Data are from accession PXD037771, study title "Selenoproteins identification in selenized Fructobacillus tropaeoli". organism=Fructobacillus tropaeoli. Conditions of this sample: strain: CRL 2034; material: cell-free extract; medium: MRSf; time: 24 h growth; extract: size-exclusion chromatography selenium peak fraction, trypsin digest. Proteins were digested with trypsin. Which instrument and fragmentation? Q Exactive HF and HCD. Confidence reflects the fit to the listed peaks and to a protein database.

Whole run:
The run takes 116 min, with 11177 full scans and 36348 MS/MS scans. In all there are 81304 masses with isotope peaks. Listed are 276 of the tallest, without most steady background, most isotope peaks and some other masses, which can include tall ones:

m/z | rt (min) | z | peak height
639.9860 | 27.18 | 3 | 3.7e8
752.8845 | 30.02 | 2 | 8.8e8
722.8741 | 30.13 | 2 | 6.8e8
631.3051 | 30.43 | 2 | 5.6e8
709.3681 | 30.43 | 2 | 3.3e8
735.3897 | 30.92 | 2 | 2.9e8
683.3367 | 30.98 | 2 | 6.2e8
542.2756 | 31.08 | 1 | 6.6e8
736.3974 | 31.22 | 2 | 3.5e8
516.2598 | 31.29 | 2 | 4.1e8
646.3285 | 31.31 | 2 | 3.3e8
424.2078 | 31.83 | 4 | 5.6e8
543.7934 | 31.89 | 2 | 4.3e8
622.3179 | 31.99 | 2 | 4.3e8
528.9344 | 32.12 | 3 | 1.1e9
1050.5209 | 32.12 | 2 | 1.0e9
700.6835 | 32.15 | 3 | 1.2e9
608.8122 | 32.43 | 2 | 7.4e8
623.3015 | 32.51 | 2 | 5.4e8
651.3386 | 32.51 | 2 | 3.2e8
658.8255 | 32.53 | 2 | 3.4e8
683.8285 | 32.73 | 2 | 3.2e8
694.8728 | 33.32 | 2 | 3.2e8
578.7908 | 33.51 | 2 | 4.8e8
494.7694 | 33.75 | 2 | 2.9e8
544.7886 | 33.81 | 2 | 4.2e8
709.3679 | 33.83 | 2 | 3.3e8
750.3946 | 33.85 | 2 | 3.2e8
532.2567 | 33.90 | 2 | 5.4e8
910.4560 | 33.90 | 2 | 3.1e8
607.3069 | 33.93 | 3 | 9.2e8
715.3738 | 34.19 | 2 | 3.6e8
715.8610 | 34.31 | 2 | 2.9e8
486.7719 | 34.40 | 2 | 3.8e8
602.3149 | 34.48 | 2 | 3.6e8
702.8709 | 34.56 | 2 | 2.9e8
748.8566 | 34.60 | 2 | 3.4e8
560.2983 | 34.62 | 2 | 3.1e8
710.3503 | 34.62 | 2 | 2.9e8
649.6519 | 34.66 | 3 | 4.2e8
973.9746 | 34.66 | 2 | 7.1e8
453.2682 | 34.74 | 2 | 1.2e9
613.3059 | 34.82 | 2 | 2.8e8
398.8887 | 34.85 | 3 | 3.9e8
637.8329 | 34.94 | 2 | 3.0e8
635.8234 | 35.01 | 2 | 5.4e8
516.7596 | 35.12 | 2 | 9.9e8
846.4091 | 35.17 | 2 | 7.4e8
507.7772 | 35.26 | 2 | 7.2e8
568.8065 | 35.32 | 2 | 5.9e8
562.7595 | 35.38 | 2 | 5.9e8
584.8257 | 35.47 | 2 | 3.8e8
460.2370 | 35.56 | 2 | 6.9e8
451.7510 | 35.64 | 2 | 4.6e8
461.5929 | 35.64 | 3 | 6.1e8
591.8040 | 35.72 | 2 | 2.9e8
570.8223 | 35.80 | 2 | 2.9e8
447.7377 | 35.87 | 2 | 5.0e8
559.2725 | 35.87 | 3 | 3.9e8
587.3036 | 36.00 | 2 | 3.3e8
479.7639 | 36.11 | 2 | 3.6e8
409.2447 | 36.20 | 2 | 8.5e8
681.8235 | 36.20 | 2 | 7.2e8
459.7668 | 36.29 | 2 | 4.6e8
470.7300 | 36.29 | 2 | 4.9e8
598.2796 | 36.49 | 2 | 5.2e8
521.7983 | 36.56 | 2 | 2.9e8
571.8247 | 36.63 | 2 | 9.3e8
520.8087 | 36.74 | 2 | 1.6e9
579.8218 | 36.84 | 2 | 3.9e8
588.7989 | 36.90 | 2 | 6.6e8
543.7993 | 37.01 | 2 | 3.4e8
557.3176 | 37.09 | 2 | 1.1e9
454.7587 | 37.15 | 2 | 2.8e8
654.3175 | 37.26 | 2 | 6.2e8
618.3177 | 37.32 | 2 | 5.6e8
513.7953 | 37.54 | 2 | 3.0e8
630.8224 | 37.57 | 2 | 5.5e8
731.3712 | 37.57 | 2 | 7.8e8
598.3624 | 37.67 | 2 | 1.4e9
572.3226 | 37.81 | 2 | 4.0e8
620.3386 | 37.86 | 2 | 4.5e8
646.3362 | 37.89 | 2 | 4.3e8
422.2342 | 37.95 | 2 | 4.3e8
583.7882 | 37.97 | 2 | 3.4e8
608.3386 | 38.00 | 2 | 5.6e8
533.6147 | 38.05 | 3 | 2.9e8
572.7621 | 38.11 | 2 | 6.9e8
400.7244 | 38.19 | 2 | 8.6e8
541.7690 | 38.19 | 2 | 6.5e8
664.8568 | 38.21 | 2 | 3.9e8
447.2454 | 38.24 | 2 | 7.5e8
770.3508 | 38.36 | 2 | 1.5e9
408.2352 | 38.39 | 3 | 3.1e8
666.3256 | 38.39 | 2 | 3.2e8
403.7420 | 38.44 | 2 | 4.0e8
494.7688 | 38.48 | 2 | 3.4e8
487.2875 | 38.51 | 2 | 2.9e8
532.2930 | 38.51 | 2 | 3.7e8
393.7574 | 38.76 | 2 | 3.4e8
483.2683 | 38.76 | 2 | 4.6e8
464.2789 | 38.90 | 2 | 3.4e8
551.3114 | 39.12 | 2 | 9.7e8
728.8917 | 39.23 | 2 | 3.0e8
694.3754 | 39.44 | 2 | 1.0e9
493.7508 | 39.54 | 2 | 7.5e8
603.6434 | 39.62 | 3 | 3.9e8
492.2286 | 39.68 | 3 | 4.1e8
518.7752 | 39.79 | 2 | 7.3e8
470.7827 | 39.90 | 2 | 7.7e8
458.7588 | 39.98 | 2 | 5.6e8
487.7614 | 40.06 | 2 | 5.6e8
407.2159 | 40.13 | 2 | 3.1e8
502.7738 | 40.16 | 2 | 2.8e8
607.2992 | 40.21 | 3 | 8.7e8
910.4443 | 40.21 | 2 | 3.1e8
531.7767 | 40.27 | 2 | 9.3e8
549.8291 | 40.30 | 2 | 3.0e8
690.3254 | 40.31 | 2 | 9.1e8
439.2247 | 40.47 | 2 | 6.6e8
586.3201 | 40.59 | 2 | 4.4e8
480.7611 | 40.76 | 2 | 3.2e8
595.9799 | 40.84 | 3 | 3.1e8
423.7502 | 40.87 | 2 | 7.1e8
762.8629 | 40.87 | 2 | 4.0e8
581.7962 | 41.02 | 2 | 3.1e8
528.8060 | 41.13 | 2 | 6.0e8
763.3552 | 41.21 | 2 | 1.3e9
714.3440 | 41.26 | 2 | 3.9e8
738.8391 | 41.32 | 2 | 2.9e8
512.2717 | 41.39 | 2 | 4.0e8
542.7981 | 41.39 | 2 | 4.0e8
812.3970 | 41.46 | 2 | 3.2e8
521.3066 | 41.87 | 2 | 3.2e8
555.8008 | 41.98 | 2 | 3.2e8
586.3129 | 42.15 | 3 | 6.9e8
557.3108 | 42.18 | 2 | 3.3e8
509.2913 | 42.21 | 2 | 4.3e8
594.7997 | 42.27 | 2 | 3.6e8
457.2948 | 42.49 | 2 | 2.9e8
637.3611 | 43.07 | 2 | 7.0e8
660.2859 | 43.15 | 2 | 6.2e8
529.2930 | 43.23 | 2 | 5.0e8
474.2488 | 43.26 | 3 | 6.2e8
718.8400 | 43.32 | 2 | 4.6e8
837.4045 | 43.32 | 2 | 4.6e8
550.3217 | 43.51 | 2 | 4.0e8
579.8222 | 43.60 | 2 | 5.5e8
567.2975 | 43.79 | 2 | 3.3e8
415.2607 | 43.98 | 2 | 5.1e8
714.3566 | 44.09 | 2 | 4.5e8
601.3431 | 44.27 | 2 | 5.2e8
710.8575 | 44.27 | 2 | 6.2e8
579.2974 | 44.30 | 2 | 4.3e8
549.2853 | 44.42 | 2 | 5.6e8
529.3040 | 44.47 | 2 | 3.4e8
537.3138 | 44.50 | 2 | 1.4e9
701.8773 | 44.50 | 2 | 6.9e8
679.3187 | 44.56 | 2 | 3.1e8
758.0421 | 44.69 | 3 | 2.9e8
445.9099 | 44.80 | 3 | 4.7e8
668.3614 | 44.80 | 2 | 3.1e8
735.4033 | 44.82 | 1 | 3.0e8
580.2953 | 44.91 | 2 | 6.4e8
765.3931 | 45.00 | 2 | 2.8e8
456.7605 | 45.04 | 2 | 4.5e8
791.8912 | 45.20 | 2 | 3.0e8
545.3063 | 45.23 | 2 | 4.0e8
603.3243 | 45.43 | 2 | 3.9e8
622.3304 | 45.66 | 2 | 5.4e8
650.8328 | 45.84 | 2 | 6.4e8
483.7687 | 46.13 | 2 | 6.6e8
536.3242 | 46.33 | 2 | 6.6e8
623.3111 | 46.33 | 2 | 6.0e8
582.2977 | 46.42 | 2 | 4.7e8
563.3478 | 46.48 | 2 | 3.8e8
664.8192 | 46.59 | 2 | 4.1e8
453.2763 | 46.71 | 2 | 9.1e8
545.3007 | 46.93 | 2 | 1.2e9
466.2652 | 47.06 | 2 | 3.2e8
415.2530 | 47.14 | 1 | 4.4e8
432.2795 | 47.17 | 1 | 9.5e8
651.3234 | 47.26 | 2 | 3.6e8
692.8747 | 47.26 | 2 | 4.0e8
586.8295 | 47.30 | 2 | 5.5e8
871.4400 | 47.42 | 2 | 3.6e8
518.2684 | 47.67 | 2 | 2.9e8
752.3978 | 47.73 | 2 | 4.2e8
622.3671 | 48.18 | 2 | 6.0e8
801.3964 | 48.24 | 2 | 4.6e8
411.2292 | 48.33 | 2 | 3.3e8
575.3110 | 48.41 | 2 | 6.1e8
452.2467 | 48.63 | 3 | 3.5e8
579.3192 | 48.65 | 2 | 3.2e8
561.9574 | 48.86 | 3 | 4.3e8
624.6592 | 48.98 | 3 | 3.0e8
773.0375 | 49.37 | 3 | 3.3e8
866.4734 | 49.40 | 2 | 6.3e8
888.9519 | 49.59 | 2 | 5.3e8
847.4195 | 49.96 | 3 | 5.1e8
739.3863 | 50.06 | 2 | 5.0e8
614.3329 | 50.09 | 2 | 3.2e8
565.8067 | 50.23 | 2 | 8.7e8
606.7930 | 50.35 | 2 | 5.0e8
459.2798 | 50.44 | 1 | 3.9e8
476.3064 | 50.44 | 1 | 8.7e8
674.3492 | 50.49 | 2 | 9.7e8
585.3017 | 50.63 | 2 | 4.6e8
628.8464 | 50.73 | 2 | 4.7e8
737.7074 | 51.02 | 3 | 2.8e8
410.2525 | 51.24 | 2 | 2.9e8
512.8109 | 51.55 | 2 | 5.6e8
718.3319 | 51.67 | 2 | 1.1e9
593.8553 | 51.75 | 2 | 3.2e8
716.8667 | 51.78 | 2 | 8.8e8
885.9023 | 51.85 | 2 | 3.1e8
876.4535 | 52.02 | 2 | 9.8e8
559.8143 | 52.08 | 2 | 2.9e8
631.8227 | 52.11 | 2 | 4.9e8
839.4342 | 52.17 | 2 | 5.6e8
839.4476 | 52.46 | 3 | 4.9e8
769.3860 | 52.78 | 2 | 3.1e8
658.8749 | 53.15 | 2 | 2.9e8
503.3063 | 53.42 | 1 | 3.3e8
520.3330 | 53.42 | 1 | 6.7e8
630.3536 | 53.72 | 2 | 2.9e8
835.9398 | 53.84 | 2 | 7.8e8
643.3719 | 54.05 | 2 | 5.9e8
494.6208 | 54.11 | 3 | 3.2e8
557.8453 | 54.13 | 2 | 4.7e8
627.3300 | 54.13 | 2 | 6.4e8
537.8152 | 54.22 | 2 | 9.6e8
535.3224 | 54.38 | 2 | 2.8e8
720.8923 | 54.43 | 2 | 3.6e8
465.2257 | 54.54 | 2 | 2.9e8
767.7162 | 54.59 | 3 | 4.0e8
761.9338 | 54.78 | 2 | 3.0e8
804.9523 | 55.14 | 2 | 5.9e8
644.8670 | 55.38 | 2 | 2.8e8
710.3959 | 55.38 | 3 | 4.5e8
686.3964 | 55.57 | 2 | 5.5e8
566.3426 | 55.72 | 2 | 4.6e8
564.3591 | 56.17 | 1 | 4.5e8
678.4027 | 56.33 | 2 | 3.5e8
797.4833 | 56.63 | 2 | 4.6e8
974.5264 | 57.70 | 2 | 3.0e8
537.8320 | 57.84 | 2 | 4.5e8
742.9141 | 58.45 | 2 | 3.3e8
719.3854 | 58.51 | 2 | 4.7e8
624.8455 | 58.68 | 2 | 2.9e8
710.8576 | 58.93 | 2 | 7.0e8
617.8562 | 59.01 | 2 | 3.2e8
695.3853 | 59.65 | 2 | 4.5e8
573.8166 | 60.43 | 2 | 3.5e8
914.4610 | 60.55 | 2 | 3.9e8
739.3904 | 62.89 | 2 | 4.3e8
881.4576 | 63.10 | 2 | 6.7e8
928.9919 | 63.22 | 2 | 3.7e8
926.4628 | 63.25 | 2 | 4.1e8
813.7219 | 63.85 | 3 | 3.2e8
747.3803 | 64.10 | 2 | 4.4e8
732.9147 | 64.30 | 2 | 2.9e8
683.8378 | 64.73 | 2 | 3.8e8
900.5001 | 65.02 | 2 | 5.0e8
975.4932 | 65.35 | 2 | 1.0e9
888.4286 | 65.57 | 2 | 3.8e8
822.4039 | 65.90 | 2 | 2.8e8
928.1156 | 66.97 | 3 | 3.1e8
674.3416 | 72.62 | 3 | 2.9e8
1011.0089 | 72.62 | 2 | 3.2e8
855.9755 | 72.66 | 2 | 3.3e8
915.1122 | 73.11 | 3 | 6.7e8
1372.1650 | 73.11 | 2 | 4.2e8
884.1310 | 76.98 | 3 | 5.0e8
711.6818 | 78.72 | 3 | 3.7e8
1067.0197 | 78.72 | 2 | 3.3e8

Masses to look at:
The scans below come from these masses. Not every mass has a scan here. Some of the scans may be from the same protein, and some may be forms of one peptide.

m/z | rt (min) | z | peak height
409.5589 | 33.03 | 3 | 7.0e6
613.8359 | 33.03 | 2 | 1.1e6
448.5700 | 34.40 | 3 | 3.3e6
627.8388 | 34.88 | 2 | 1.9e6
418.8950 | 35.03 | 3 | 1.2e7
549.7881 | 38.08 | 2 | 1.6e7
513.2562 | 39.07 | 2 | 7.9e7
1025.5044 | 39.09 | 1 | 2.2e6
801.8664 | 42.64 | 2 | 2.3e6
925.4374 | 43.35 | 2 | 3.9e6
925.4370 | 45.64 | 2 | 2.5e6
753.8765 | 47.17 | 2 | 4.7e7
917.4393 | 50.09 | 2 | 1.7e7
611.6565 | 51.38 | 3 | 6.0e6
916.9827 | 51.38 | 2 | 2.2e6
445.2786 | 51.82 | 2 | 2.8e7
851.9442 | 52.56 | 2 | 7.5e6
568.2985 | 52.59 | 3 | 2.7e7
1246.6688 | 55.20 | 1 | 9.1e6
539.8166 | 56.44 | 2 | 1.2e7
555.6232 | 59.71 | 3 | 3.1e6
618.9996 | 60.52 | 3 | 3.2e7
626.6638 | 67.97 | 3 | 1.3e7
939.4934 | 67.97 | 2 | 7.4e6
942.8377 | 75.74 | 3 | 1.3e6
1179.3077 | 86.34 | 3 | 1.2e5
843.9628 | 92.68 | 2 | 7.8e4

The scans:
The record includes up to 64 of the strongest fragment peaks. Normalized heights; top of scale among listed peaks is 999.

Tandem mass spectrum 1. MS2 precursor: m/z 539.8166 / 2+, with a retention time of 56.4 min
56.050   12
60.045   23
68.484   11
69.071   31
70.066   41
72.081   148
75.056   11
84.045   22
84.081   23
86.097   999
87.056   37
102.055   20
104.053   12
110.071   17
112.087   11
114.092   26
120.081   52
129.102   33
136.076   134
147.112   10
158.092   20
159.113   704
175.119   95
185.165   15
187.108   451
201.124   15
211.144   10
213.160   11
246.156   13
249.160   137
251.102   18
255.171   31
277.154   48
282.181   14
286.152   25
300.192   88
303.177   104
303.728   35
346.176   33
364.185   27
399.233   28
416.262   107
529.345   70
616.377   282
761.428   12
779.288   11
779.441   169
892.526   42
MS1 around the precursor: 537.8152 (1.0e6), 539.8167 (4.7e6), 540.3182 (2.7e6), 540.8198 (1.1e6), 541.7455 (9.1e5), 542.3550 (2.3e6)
Best hit: SVIYSLLGAR
P(correct): 99%
Annotated peaks: 86.097 -> immonium L/I, 159.113 -> a2, 187.108 -> b2, 616.377 -> y6, 779.441 -> y7, 72.081 -> immonium V, 249.160 -> int. IY-CO, 136.076 -> immonium Y, 416.262 -> y4, 303.177 -> y3, 175.119 -> y1, 300.192 -> b3, 529.345 -> y5, 277.154 -> int. IY, 892.526 -> y8, 346.176 -> int. IYS-H2O, 399.233 -> y4-NH3, 364.185 -> int. IYS, 286.152 -> y3-NH3, 60.045 -> a1, 158.092 -> y1-NH3, 251.102 -> int. YS, 185.165 -> int. VI-CO, 201.124 -> int. SL, 282.181 -> b3-H2O, 246.156 -> y2, 761.428 -> y7-H2O, 112.087 -> immonium R-NH3, 213.160 -> int. VI

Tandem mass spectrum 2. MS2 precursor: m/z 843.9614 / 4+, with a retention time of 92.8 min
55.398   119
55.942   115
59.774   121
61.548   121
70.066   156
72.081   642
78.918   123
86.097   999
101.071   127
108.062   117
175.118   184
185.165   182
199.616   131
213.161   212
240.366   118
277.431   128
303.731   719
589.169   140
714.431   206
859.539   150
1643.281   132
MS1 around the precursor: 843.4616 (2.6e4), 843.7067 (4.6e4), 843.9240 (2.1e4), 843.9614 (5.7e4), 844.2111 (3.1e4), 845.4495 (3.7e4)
Best hit: unidentified

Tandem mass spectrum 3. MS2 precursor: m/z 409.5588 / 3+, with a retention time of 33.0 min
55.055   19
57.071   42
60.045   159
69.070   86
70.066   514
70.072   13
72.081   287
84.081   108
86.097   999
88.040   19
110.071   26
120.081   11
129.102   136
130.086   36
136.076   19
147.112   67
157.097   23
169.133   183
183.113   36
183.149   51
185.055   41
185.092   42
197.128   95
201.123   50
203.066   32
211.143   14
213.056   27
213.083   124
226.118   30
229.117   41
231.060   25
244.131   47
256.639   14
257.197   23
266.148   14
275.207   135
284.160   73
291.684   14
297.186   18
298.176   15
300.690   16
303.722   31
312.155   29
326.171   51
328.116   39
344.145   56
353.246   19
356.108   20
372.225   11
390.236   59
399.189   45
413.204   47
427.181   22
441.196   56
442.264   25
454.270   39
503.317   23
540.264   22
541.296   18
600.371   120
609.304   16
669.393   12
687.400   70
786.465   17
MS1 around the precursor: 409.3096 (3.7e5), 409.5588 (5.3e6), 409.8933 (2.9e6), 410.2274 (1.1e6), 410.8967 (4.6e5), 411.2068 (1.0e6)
Best hit: IDDPVSPIDKK
P(correct): 99%
Annotated peaks: 86.097 -> immonium L/I, 70.066 -> immonium P, 72.081 -> immonium V, 169.133 -> int. PV-CO, 60.045 -> immonium S, 129.102 -> y1-H2O, 275.207 -> y2, 600.371 -> y5, 84.081 -> immonium K-NH3, 197.128 -> int. PV, 284.160 -> int. PVS, 687.400 -> y6, 147.112 -> y1, 390.236 -> y3, 344.145 -> b3, 441.196 -> b4, 326.171 -> int. PID, 183.149 -> int. PI-CO, 201.123 -> a2, 244.131 -> int. DK, 413.204 -> a4, 399.189 -> int. DPVS, 185.092 -> int. SP, 229.117 -> b2, 130.086 -> y1-NH3, 203.066 -> int. DD-CO, 312.155 -> int. DPV, 231.060 -> int. DD, 442.264 -> y8++, 257.197 -> y2-H2O, 157.097 -> int. SP-CO, 503.317 -> y4, 427.181 -> int. DDPV, 540.264 -> b5, 88.040 -> immonium D, 786.465 -> y7, 300.690 -> y5++, 298.176 -> int. SPI, 266.148 -> int. PVS-H2O, 291.684 -> y5-H2O++, 211.143 -> int. PI, 669.393 -> y6-H2O, 372.225 -> y3-H2O

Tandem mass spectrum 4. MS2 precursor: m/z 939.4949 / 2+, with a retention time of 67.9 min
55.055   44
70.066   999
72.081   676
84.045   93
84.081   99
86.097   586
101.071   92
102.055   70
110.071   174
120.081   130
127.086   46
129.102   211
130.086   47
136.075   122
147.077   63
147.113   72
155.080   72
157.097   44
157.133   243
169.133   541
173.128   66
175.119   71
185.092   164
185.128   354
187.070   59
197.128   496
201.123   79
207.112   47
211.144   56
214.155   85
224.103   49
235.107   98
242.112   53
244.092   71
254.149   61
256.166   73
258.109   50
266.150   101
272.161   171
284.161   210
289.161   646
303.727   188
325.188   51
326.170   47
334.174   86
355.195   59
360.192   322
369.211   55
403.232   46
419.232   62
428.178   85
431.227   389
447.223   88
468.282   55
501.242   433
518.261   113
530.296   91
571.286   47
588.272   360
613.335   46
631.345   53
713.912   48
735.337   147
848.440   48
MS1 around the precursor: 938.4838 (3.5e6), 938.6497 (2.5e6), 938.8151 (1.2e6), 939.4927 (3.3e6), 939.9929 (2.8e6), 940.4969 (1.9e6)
Best hit: ALSPVYAVQTLFSPDNR
P(correct): 99%
Annotated peaks: 70.066 -> immonium P, 72.081 -> immonium V, 289.161 -> y2, 86.097 -> immonium L/I, 169.133 -> int. PV-CO, 197.128 -> int. PV, 501.242 -> y4, 431.227 -> int. PVYA, 588.272 -> y5, 185.128 -> b2, 360.192 -> int. PVY, 157.133 -> a2, 284.161 -> int. SPV, 272.161 -> b3, 185.092 -> int. SP, 735.337 -> y6, 120.081 -> immonium F, 136.075 -> immonium Y, 266.150 -> int. SPV-H2O, 235.107 -> int. YA, 84.045 -> immonium Q-NH3, 101.071 -> immonium Q, 530.296 -> int. PVYAV, 447.223 -> int. SPVY, 334.174 -> int. VYA, 201.123 -> int. LS, 175.119 -> y1, 173.128 -> int. LS-CO, 254.149 -> b3-H2O, 468.282 -> b5, 369.211 -> b4, 631.345 -> b6, 207.112 -> int. YA-CO, 613.335 -> b6-H2O, 157.097 -> int. SP-CO

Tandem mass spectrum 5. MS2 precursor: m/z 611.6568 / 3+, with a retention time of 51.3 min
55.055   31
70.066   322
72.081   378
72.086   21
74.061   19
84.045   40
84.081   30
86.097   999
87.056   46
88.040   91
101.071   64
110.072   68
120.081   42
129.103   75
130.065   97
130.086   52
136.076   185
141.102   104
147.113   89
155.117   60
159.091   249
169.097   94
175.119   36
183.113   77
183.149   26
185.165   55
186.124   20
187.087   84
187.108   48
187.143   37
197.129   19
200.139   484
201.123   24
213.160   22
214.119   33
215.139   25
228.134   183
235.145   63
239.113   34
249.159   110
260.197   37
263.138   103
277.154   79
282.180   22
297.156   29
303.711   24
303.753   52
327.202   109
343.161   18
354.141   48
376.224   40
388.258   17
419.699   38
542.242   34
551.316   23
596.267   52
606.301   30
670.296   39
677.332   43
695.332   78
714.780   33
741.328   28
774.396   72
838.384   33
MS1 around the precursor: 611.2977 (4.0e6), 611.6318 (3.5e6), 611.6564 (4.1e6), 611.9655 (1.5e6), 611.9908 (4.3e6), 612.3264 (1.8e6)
Best hit: NLVYIVNVHDDYQIK
P(correct): 90%
Annotated peaks: 86.097 -> immonium L/I, 200.139 -> a2, 72.081 -> immonium V, 136.076 -> immonium Y, 228.134 -> b2, 249.159 -> int. YI-CO, 327.202 -> b3, 263.138 -> int. VY, 88.040 -> immonium D, 147.113 -> y1, 277.154 -> int. YI, 129.103 -> y1-H2O, 110.072 -> immonium H, 101.071 -> immonium Q, 235.145 -> int. VY-CO, 185.165 -> int. LV-CO, 130.086 -> y1-NH3, 87.056 -> a1, 376.224 -> int. LVY, 84.045 -> immonium Q-NH3, 260.197 -> y2, 214.119 -> int. VN, 84.081 -> immonium K-NH3, 551.316 -> y4, 213.160 -> int. LV, 186.124 -> int. VN-CO, 74.061 -> y1++, 388.258 -> y3

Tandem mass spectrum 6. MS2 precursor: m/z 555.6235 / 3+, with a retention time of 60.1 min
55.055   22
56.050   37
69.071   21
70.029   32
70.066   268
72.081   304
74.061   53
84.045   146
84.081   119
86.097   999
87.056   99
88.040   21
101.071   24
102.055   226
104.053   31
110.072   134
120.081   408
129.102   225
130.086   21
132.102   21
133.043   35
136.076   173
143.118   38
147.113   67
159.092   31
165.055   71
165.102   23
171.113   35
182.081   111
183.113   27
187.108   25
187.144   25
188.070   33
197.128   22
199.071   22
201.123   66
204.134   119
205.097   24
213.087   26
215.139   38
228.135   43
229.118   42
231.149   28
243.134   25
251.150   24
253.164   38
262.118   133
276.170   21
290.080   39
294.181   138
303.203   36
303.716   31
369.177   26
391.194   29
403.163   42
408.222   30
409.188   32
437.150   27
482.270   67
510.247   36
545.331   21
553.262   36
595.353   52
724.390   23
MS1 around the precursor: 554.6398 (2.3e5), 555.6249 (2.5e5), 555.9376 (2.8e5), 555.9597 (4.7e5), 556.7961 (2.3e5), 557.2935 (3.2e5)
Best hit: no reliable match

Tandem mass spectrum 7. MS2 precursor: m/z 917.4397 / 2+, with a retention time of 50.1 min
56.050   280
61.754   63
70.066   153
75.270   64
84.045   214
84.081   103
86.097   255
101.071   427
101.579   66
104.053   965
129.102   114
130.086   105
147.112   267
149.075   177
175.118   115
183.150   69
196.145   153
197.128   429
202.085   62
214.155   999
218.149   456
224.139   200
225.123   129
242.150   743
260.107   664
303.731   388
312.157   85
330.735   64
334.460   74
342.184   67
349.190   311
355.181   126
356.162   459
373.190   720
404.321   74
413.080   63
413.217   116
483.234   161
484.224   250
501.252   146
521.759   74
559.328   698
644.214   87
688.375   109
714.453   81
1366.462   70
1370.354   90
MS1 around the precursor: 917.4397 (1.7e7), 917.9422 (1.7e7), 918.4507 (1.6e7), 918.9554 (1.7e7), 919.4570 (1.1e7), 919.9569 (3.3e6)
Best hit: QLMQLSNDSEEPLMAK
P(correct): 99%
Annotated peaks: 214.155 -> a2, 104.053 -> immonium M, 242.150 -> b2, 373.190 -> b3, 559.328 -> y5, 260.107 -> int. MQ, 356.162 -> b3-NH3, 218.149 -> y2, 101.071 -> a1, 349.190 -> y3, 147.112 -> y1, 86.097 -> immonium L/I, 484.224 -> b4-NH3, 84.045 -> immonium E-H2O, 224.139 -> b2-H2O, 483.234 -> b4-H2O, 70.066 -> immonium P, 501.252 -> b4, 225.123 -> b2-NH3, 355.181 -> b3-H2O, 129.102 -> y1-H2O, 688.375 -> y6, 130.086 -> y1-NH3, 84.081 -> immonium K-NH3, 342.184 -> int. PLM

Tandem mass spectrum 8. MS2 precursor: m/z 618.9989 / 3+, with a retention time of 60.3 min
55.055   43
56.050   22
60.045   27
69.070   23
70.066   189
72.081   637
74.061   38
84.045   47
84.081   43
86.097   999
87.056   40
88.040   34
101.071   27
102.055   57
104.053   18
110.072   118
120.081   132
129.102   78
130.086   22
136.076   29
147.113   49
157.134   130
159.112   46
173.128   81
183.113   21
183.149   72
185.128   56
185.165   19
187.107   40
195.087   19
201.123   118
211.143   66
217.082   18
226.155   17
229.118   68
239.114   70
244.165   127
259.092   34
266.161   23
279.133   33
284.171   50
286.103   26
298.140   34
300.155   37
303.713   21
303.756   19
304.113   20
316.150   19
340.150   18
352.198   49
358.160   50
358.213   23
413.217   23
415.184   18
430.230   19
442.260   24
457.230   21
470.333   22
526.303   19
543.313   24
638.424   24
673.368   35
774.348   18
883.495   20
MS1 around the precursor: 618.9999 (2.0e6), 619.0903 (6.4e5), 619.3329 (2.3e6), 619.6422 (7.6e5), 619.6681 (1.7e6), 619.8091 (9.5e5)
Best hit: LSDTVEEVVPLFIEHK
P(correct): 99%
Annotated peaks: 86.097 -> immonium L/I, 72.081 -> immonium V, 70.066 -> immonium P, 120.081 -> immonium F, 201.123 -> b2, 110.072 -> immonium H, 173.128 -> a2, 129.102 -> y1-H2O, 183.149 -> int. PL-CO, 229.118 -> int. VE, 211.143 -> int. PL, 102.055 -> immonium E, 358.160 -> int. VEE, 284.171 -> y2, 147.113 -> y1, 84.045 -> immonium E-H2O, 84.081 -> immonium K-NH3, 74.061 -> y1++, 673.368 -> y5, 298.140 -> b3-H2O, 88.040 -> immonium D, 259.092 -> int. EE, 60.045 -> immonium S, 286.103 -> int. SDT-H2O, 442.260 -> y7++, 358.213 -> int. PLF, 413.217 -> y3, 266.161 -> y2-H2O, 130.086 -> y1-NH3, 457.230 -> int. VEEV, 183.113 -> b2-H2O, 883.495 -> y7, 304.113 -> int. SDT, 526.303 -> y4, 316.150 -> b3, 217.082 -> int. DT, 774.348 -> b7, 340.150 -> int. VEE-H2O

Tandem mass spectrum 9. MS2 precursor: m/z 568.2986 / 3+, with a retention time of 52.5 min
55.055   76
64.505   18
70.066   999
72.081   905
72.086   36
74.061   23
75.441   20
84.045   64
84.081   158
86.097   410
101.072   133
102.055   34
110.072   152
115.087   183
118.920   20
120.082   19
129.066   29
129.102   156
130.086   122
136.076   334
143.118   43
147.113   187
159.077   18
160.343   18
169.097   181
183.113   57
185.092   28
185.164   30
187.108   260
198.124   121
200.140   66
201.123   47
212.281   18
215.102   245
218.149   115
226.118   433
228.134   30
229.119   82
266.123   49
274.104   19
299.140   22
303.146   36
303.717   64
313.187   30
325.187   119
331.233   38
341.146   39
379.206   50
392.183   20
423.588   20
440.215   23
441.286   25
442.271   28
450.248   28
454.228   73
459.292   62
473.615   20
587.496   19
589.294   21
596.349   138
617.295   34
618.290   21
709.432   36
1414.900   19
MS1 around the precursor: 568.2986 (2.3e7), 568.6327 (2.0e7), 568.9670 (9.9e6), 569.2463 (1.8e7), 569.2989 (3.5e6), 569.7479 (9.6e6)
Best hit: VDPQVEYYIHQIAK
P(correct): 99%
Annotated peaks: 70.066 -> immonium P, 72.081 -> immonium V, 226.118 -> int. PQ, 86.097 -> immonium L/I, 136.076 -> immonium Y, 187.108 -> a2, 215.102 -> b2, 147.113 -> y1, 84.081 -> immonium K-NH3, 129.102 -> y1-H2O, 110.072 -> immonium H, 596.349 -> y5, 101.072 -> immonium Q, 130.086 -> y1-NH3, 198.124 -> int. PQ-CO, 325.187 -> int. PQV, 218.149 -> y2, 229.119 -> int. VE, 454.228 -> int. PQVE, 200.140 -> y2-H2O, 84.045 -> immonium E-H2O, 459.292 -> y4, 379.206 -> int. IHQ, 266.123 -> int. HQ, 201.123 -> y2-NH3, 341.146 -> int. DPQ, 331.233 -> y3, 709.432 -> y6, 102.055 -> immonium E, 617.295 -> int. PQVEY, 313.187 -> int. QIA, 228.134 -> int. QV, 442.271 -> y4-NH3, 450.248 -> int. HQIA, 74.061 -> y1++, 440.215 -> b4, 392.183 -> int. VEY

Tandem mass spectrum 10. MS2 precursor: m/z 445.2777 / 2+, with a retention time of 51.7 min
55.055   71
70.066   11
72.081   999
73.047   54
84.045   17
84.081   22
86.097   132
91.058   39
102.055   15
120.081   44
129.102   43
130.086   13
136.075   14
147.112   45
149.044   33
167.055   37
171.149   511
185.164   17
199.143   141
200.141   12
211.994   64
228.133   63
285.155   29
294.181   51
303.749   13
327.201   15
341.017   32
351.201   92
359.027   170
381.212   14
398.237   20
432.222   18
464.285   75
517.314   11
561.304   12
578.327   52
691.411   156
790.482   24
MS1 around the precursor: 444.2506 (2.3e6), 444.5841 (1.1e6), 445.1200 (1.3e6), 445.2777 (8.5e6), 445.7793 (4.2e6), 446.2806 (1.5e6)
Best hit: VVLNLGFK
P(correct): 99%
Annotated peaks: 72.081 -> immonium V, 171.149 -> a2, 691.411 -> y6, 199.143 -> b2, 86.097 -> immonium L/I, 351.201 -> y3, 464.285 -> y4, 228.133 -> int. LN, 578.327 -> y5, 294.181 -> y2, 147.112 -> y1, 120.081 -> immonium F, 129.102 -> y1-H2O, 285.155 -> int. NLG, 790.482 -> y7, 84.081 -> immonium K-NH3, 398.237 -> int. LNLG, 432.222 -> int. NLGF, 327.201 -> int. VLN, 130.086 -> y1-NH3, 561.304 -> y5-NH3

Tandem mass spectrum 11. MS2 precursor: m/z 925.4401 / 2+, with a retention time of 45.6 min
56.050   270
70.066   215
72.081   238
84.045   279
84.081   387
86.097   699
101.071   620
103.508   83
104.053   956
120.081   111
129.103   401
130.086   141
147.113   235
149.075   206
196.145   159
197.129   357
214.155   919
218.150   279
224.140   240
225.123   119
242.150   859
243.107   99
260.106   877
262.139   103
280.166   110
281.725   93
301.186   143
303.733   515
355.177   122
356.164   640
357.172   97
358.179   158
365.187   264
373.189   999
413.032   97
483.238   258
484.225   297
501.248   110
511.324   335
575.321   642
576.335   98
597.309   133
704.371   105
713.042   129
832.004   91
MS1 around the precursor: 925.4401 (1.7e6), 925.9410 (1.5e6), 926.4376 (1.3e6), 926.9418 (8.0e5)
Against scan 7, this peptide measures about 16.00 Da heavier. Shared peaks include scan 7's b2, b3, b4, y1 and y2. Shifted by that mass: scan 7's y3 to 365.187, y5 to 575.321, y6 to 704.371.
Best hit: QLMQLSNDSEEPLM[+15.9949]AK
P(correct): 99%
Annotated peaks: 373.189 -> b3, 104.053 -> immonium M, 214.155 -> a2, 260.106 -> int. MQ, 242.150 -> b2, 86.097 -> immonium L/I, 575.321 -> y5, 356.164 -> b3-NH3, 101.071 -> a1, 129.103 -> y1-H2O, 84.081 -> immonium K-NH3, 511.324 -> y5-CH4SO, 484.225 -> b4-NH3, 84.045 -> immonium E-H2O, 218.150 -> y2, 365.187 -> y3, 483.238 -> b4-H2O, 224.140 -> b2-H2O, 147.113 -> y1, 70.066 -> immonium P, 358.179 -> int. PLM[+15.9949], 301.186 -> y3-CH4SO, 130.086 -> y1-NH3, 597.309 -> b5-NH3, 355.177 -> b3-H2O, 225.123 -> b2-NH3, 501.248 -> b4, 704.371 -> y6

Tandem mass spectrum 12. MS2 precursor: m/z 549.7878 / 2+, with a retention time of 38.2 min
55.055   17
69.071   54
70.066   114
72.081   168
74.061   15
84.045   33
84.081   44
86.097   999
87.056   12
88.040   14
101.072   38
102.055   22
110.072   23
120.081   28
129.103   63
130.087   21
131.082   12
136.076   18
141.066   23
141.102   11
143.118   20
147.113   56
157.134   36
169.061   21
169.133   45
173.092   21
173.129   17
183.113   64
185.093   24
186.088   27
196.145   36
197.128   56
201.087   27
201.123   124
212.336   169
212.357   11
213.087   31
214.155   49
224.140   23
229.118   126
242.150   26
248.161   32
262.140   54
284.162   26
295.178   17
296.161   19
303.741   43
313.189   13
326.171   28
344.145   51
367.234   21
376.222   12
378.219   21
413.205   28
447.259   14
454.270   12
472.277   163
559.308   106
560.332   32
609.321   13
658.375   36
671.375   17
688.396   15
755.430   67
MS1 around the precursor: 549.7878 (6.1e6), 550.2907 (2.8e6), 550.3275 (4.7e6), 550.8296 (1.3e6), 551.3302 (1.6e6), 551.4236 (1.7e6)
Against scan 3, the neutral mass is about 128.09 Da lighter. Shared peaks include scan 3's b2, b3 and y1. Moved by the same mass, divided by the ion's charge: that scan's y3 to 262.140 (y2 here), y5 to 472.277 (y4 here), y6 to 559.308 (y5 here), y7 to 658.375 (y6 here), y8++ to 378.219 (y7++ here).
Best hit: IDDPVSPIDK
P(correct): 99%
Annotated peaks: 86.097 -> immonium L/I, 72.081 -> immonium V, 472.277 -> y4, 229.118 -> b2, 201.123 -> a2, 70.066 -> immonium P, 559.308 -> y5, 755.430 -> y7, 129.103 -> y1-H2O, 197.128 -> int. PV, 147.113 -> y1, 262.140 -> y2, 344.145 -> b3, 169.133 -> int. PV-CO, 84.081 -> immonium K-NH3, 658.375 -> y6, 213.087 -> int. DP, 413.205 -> int. SPID, 326.171 -> int. PID, 284.162 -> int. PVS, 185.093 -> int. SP, 130.087 -> y1-NH3, 378.219 -> y7++, 88.040 -> immonium D, 609.321 -> int. PVSPID, 454.270 -> y4-H2O

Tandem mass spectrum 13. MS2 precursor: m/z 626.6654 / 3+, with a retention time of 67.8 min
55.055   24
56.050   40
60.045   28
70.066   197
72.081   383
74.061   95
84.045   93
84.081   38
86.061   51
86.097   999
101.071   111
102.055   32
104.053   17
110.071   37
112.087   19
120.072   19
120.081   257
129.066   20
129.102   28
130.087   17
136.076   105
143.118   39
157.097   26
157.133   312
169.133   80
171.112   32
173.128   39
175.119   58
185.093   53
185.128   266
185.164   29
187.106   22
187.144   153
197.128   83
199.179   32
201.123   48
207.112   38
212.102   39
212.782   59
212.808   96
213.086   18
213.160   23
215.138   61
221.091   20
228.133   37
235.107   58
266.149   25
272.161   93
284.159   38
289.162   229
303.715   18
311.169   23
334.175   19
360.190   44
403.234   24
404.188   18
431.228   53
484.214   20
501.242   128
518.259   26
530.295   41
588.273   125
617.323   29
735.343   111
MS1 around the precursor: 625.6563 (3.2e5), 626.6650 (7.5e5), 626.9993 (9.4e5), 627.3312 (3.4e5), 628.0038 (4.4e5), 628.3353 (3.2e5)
Same neutral mass as scan 4, in a different charge state and at about the same time. Recurring here: scan 4's b2, b3, y1, y2, y4, y5 and y6.
Best hit: ALSPVYAVQTLFSPDNR
P(correct): 99%
Annotated peaks: 86.097 -> immonium L/I, 72.081 -> immonium V, 157.133 -> a2, 185.128 -> b2, 120.081 -> immonium F, 289.162 -> y2, 70.066 -> immonium P, 187.144 -> int. TL-CO, 501.242 -> y4, 588.273 -> y5, 735.343 -> y6, 101.071 -> immonium Q, 136.076 -> immonium Y, 74.061 -> immonium T, 84.045 -> immonium Q-NH3, 272.161 -> b3, 197.128 -> int. PV, 169.133 -> int. PV-CO, 215.138 -> int. TL, 235.107 -> int. YA, 175.119 -> y1, 431.228 -> int. PVYA, 185.093 -> int. SP, 201.123 -> int. LS, 360.190 -> int. PVY, 530.295 -> int. PVYAV, 173.128 -> int. LS-CO, 143.118 -> int. AV-CO, 207.112 -> int. YA-CO, 284.159 -> int. SPV, 228.133 -> int. VQ, 171.112 -> int. AV, 60.045 -> immonium S, 157.097 -> int. SP-CO, 266.149 -> int. SPV-H2O, 484.214 -> y4-NH3, 334.175 -> int. VYA, 112.087 -> immonium R-NH3, 404.188 -> y3, 213.086 -> int. PD

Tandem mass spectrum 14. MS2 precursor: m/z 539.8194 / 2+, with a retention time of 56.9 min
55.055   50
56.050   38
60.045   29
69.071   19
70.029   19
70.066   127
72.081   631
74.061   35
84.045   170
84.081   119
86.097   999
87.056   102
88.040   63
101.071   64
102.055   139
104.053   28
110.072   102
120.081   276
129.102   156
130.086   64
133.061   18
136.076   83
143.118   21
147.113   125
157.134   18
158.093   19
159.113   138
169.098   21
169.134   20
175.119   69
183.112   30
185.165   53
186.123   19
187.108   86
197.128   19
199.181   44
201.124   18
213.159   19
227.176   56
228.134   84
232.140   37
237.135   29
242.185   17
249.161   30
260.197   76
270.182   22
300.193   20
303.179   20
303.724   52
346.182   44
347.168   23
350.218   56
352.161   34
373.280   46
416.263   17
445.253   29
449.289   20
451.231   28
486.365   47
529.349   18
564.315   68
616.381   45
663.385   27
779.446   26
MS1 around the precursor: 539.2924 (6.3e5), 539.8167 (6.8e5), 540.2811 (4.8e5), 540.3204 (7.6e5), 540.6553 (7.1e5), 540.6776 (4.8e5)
The same precursor as scan 1 and at about the same time. Shared peaks include that scan's b2, b3, y1, y3, y4, y5, y6 and y7.
Best hit: SVIYSLLGAR
P(correct): 80%
Annotated peaks: 86.097 -> immonium L/I, 72.081 -> immonium V, 159.113 -> a2, 187.108 -> b2, 136.076 -> immonium Y, 175.119 -> y1, 227.176 -> int. LL, 185.165 -> int. VI-CO, 616.381 -> y6, 199.181 -> int. LL-CO, 183.112 -> int. SL-H2O, 60.045 -> a1, 445.253 -> b4-H2O, 779.446 -> y7, 169.098 -> b2-H2O, 303.179 -> y3, 300.193 -> b3, 158.093 -> y1-NH3, 213.159 -> int. VI, 529.349 -> y5, 201.124 -> int. SL, 416.263 -> y4

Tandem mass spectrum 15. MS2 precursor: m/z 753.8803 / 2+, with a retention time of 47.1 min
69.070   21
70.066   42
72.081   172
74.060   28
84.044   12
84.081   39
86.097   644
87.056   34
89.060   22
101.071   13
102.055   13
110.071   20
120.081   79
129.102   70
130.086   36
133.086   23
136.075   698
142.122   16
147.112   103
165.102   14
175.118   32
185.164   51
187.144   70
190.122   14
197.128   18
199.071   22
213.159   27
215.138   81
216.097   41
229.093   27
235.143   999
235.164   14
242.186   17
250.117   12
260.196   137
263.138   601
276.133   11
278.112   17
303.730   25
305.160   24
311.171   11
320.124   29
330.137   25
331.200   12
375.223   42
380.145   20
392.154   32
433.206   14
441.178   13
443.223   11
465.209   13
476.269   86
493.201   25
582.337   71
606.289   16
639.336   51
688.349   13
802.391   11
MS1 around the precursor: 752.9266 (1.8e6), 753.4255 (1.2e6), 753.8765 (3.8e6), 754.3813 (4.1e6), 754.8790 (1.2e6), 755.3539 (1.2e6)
Best hit: YVITNNYYTDLK
P(correct): 99%
Annotated peaks: 235.143 -> a2, 136.075 -> immonium Y, 86.097 -> immonium L/I, 263.138 -> b2, 72.081 -> immonium V, 260.196 -> y2, 147.112 -> y1, 476.269 -> y4, 215.138 -> int. IT, 129.102 -> y1-H2O, 187.144 -> int. IT-CO, 185.164 -> int. VI-CO, 639.336 -> y5, 375.223 -> y3, 216.097 -> int. TN, 84.081 -> immonium K-NH3, 130.086 -> y1-NH3, 87.056 -> immonium N, 392.154 -> int. NNY, 74.060 -> immonium T, 213.159 -> int. VI, 229.093 -> int. NN, 330.137 -> int. TNN, 493.201 -> int. TNNY, 380.145 -> int. YTD, 197.128 -> int. IT-H2O, 278.112 -> int. NY, 242.186 -> y2-H2O, 441.178 -> int. NYY, 250.117 -> int. NY-CO, 802.391 -> y6, 443.223 -> int. ITNN

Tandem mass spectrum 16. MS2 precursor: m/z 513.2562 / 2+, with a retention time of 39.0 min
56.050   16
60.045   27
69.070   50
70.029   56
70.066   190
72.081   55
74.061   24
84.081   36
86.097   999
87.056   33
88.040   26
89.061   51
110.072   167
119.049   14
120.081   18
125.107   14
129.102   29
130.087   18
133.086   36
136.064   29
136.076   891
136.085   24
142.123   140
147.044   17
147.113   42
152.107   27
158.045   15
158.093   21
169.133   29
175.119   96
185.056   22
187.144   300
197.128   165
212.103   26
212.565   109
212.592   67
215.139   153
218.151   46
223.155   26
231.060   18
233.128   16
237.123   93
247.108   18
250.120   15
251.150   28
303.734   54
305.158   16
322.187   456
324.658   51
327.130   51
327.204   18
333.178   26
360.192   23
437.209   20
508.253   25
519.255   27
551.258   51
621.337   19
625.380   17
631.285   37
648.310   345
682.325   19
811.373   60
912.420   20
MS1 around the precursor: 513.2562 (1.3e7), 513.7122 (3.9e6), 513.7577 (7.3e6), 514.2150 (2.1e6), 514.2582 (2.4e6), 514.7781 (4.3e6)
Best hit: ITYPNDFR
P(correct): 99%
Annotated peaks: 86.097 -> immonium L/I, 136.076 -> immonium Y, 322.187 -> y2, 648.310 -> y5, 187.144 -> a2, 70.066 -> immonium P, 197.128 -> b2-H2O, 215.139 -> b2, 175.119 -> y1, 811.373 -> y6, 551.258 -> y4, 324.658 -> y5++, 327.130 -> int. PND, 631.285 -> y5-NH3, 87.056 -> immonium N, 88.040 -> immonium D, 212.103 -> int. PN, 74.061 -> immonium T, 360.192 -> b3-H2O, 158.093 -> y1-NH3, 912.420 -> y7, 120.081 -> immonium F, 305.158 -> y2-NH3

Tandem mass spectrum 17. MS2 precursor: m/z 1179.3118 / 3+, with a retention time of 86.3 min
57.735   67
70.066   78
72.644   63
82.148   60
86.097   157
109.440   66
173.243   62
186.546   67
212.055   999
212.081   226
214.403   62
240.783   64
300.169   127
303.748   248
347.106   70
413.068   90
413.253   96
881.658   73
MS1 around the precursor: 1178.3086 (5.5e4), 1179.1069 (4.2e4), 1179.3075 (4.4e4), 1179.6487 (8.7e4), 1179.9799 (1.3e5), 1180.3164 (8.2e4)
Best hit: no confident match

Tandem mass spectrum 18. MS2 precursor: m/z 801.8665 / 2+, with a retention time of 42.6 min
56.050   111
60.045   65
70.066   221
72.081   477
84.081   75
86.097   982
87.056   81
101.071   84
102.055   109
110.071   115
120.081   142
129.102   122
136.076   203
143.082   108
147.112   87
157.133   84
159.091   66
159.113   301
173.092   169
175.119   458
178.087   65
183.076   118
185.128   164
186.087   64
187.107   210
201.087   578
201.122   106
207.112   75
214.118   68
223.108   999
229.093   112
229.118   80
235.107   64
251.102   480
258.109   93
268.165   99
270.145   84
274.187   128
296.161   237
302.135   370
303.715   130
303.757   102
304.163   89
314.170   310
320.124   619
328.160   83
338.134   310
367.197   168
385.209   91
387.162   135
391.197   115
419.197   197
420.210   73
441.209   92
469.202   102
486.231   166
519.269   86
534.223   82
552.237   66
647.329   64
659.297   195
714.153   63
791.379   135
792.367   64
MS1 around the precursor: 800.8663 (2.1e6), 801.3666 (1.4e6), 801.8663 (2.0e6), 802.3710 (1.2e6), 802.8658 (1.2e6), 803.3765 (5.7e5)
Best hit: SYSVDLM[+15.9949]GSQNMVR
P(correct): 99%
Annotated peaks: 223.108 -> a2, 86.097 -> immonium L/I, 320.124 -> b3-H2O, 251.102 -> b2, 72.081 -> immonium V, 175.119 -> y1, 302.135 -> int. SVD, 338.134 -> b3, 159.113 -> int. SV-CO, 187.107 -> int. SV, 136.076 -> immonium Y, 387.162 -> int. GSQN, 791.379 -> y7, 274.187 -> y2, 201.122 -> int. DL-CO, 519.269 -> y4, 101.071 -> immonium Q, 534.223 -> b5-H2O, 87.056 -> immonium N, 229.118 -> int. DL, 60.045 -> a1, 647.329 -> y5

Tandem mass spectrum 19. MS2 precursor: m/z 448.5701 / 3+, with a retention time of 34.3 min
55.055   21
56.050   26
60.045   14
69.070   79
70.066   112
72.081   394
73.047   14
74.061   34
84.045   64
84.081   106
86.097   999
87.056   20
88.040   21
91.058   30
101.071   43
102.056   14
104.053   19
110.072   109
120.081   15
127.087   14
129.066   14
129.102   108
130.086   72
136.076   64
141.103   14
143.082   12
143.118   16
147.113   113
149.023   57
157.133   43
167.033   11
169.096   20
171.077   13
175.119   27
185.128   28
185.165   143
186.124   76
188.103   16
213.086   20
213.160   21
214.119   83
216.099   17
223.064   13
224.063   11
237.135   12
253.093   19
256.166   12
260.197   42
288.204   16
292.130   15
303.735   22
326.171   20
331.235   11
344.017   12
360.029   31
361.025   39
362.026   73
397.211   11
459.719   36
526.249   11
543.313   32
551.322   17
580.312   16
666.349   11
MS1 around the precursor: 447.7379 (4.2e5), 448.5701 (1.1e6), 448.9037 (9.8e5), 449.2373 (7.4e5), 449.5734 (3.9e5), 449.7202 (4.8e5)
Relative to scan 5, this peptide measures about 489.26 Da lighter. The peaks in common include that scan's y1, y1++, y2 and y4.
Best hit: IVNVHDDYQIK
P(correct): 60%
Annotated peaks: 86.097 -> immonium L/I, 72.081 -> immonium V, 185.165 -> a2, 147.113 -> y1, 110.072 -> immonium H, 129.102 -> y1-H2O, 84.081 -> immonium K-NH3, 214.119 -> int. VN, 186.124 -> int. VN-CO, 130.086 -> y1-NH3, 136.076 -> immonium Y, 84.045 -> immonium Q-NH3, 101.071 -> immonium Q, 260.197 -> y2, 459.719 -> y7++, 74.061 -> y1++, 213.160 -> b2, 88.040 -> immonium D, 87.056 -> immonium N, 253.093 -> int. HD, 551.322 -> y4, 292.130 -> int. YQ, 237.135 -> int. VH, 666.349 -> y5

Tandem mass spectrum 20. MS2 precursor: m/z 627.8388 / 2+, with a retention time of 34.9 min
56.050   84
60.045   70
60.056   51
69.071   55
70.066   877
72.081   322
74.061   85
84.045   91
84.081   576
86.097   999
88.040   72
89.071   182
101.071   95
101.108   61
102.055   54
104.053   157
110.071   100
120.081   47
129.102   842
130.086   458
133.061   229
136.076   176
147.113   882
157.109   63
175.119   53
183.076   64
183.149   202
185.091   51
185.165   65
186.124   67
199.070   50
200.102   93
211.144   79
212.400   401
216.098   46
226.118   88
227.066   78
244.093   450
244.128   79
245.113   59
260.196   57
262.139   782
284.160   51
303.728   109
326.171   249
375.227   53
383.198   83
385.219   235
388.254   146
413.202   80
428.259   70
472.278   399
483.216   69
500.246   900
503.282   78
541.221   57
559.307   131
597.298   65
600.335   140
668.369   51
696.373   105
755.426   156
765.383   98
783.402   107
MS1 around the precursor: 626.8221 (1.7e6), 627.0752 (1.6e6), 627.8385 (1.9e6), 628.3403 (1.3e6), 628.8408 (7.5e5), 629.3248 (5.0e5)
Relative to scan 12, the neutral mass is about 156.10 Da heavier. Shared peaks include scan 12's y1, y2, y4, y5 and y7. Shifted by that mass: that scan's b2 to 385.219 (b3 here), b3 to 500.246 (b4 here).
Best hit: RIDDPVSPIDK
P(correct): 99%
Annotated peaks: 86.097 -> immonium L/I, 500.246 -> b4, 147.113 -> y1, 70.066 -> immonium P, 129.102 -> y1-H2O, 262.139 -> y2, 84.081 -> immonium K-NH3, 130.086 -> y1-NH3, 472.278 -> y4, 72.081 -> immonium V, 326.171 -> int. PID, 385.219 -> b3, 183.149 -> int. PI-CO, 755.426 -> y7, 559.307 -> y5, 783.402 -> b7, 696.373 -> b6, 765.383 -> b7-H2O, 383.198 -> b7-H2O++, 413.202 -> int. SPID, 211.144 -> int. PI, 244.128 -> y2-H2O, 88.040 -> immonium D, 60.045 -> immonium S, 483.216 -> b4-NH3, 597.298 -> b5, 101.108 -> immonium K, 245.113 -> y2-NH3, 375.227 -> y3, 668.369 -> a6, 185.091 -> int. SP, 284.160 -> int. PVS

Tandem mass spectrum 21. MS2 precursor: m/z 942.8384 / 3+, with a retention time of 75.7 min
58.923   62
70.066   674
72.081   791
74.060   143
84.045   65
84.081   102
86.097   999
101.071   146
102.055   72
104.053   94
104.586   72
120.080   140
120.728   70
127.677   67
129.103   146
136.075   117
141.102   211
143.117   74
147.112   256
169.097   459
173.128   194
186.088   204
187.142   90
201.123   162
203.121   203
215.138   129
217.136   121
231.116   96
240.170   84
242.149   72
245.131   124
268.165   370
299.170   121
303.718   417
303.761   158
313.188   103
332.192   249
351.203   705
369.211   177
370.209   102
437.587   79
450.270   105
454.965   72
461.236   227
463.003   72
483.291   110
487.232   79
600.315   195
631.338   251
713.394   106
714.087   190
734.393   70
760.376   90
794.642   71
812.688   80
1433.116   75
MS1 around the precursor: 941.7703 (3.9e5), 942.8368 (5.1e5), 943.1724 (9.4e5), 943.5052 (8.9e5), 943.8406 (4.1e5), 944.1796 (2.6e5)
Best hit: MVGGAALLADGALTPAVTVTSAVEGLEGQK
P(correct): 90%
Annotated peaks: 86.097 -> immonium L/I, 72.081 -> immonium V, 70.066 -> immonium P, 169.097 -> int. PA, 268.165 -> int. PAV, 147.112 -> y1, 631.338 -> y6, 332.192 -> y3, 461.236 -> y4, 141.102 -> int. PA-CO, 186.088 -> int. GQ, 203.121 -> a2, 600.315 -> b7, 173.128 -> int. VT-CO, 369.211 -> int. TPAV, 201.123 -> int. VT, 129.103 -> y1-H2O, 101.071 -> immonium Q, 74.060 -> y1++, 215.138 -> int. LT, 713.394 -> b8, 313.188 -> int. GAAL, 84.081 -> immonium K-NH3, 231.116 -> b2, 104.053 -> immonium M, 187.142 -> int. LT-CO, 760.376 -> y7, 487.232 -> b6, 242.149 -> int. GAL, 102.055 -> immonium E, 84.045 -> immonium E-H2O

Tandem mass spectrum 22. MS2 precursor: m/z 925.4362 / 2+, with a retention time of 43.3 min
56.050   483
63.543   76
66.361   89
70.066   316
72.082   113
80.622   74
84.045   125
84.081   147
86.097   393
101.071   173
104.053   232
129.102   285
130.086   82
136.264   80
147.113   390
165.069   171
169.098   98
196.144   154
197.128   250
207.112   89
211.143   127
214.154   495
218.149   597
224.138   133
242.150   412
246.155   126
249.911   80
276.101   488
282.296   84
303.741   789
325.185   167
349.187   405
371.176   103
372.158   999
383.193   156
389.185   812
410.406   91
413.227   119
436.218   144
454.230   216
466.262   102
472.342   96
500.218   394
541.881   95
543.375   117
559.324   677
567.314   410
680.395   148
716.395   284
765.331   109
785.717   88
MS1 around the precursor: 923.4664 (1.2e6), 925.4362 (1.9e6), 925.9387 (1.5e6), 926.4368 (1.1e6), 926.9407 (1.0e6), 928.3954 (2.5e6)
Same precursor as scan 11, but 2 min earlier. A modification may sit on another residue here, which would move the fragments between the two sites. Recurring here: that scan's b2, y1 and y2.
Best hit: QLM[+15.9949]QLSNDSEEPLMAK
P(correct): 90%
Annotated peaks: 372.158 -> b3-NH3, 389.185 -> b3, 559.324 -> y5, 218.149 -> y2, 214.154 -> a2, 276.101 -> int. M[+15.9949]Q, 242.150 -> b2, 349.187 -> y3, 500.218 -> b4-NH3, 86.097 -> immonium L/I, 147.113 -> y1, 70.066 -> immonium P, 129.102 -> y1-H2O, 104.053 -> immonium M, 101.071 -> a1, 325.185 -> b3-CH4SO, 84.081 -> immonium K-NH3, 224.138 -> b2-H2O, 211.143 -> int. PL, 84.045 -> immonium E-H2O, 371.176 -> b3-H2O, 130.086 -> y1-NH3

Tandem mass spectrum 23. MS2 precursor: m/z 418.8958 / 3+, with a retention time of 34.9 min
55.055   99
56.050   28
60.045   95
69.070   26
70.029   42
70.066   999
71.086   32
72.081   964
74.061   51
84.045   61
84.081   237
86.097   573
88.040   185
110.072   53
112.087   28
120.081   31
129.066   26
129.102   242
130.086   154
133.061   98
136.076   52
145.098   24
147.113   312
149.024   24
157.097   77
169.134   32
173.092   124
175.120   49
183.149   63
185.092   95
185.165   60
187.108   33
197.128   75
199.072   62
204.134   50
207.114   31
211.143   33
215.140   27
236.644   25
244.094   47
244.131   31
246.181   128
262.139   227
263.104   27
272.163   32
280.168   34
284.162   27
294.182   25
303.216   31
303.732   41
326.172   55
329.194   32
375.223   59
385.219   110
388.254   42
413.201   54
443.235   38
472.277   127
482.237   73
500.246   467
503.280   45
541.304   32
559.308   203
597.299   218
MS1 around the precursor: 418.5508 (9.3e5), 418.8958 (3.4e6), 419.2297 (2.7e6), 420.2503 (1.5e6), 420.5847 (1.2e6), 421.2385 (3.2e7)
Same neutral mass as scan 20, in a different charge state and at about the same time. The peaks in common include that scan's b3, b4, b5, y1, y2, y3, y4 and y5.
Best hit: RIDDPVSPIDK
P(correct): 99%
Annotated peaks: 70.066 -> immonium P, 72.081 -> immonium V, 86.097 -> immonium L/I, 500.246 -> b4, 147.113 -> y1, 129.102 -> y1-H2O, 84.081 -> immonium K-NH3, 262.139 -> y2, 597.299 -> b5, 559.308 -> y5, 88.040 -> immonium D, 130.086 -> y1-NH3, 472.277 -> y4, 385.219 -> b3, 60.045 -> immonium S, 185.092 -> int. SP, 157.097 -> int. SP-CO, 197.128 -> int. PV, 482.237 -> b4-H2O, 183.149 -> int. PI-CO, 375.223 -> y3, 326.172 -> int. PID, 413.201 -> int. SPID, 74.061 -> y1++, 187.108 -> int. VS, 211.143 -> int. PI, 169.134 -> int. PV-CO, 244.131 -> y2-H2O, 112.087 -> immonium R-NH3, 284.162 -> int. PVS, 236.644 -> y4++

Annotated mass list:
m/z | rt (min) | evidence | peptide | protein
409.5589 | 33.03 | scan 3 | IDDPVSPIDKK | kup
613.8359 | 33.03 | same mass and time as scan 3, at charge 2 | IDDPVSPIDKK | kup
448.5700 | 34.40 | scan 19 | IVNVHDDYQIK (uncertain) | kup, if the peptide is right
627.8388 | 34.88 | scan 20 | RIDDPVSPIDK | kup
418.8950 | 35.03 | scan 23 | RIDDPVSPIDK | kup
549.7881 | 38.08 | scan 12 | IDDPVSPIDK | kup
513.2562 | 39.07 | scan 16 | ITYPNDFR | kup
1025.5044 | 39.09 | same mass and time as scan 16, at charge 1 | ITYPNDFR | kup
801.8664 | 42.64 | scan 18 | SYSVDLM[+15.9949]GSQNMVR | kup
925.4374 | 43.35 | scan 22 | QLM[+15.9949]QLSNDSEEPLMAK | kup
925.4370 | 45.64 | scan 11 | QLMQLSNDSEEPLM[+15.9949]AK | kup
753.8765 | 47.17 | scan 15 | YVITNNYYTDLK | kup
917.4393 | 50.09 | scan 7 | QLMQLSNDSEEPLMAK | kup
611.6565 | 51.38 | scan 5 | NLVYIVNVHDDYQIK | kup
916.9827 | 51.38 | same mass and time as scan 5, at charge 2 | NLVYIVNVHDDYQIK | kup
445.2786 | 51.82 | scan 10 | VVLNLGFK | kup
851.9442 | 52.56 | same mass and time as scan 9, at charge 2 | VDPQVEYYIHQIAK | kup
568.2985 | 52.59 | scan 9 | VDPQVEYYIHQIAK | kup
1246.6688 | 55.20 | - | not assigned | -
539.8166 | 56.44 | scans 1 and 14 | SVIYSLLGAR | kup
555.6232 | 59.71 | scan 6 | not assigned | -
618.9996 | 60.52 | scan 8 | LSDTVEEVVPLFIEHK | kup
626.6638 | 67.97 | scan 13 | ALSPVYAVQTLFSPDNR | kup
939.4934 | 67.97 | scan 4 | ALSPVYAVQTLFSPDNR | kup
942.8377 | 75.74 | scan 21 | MVGGAALLADGALTPAVTVTSAVEGLEGQK | kup
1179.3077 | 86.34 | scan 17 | not assigned | -
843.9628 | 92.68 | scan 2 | not assigned | -

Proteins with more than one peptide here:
- Scans 1, 3, 4, 5, 7, 8, 9, 10, 11, 12, 13, 15, 16, 18, 20, 21, 22 and 23: 14 peptides of Probable potassium transport system protein Kup (kup, A0A3F3H1F0). These scans cover residues 104-133, 200-216, 331-338, 467-497, 499-508, 530-565, 593-604, 638-653 and 676-687 of its 705 residues. Scans 14 and 19 may belong here too.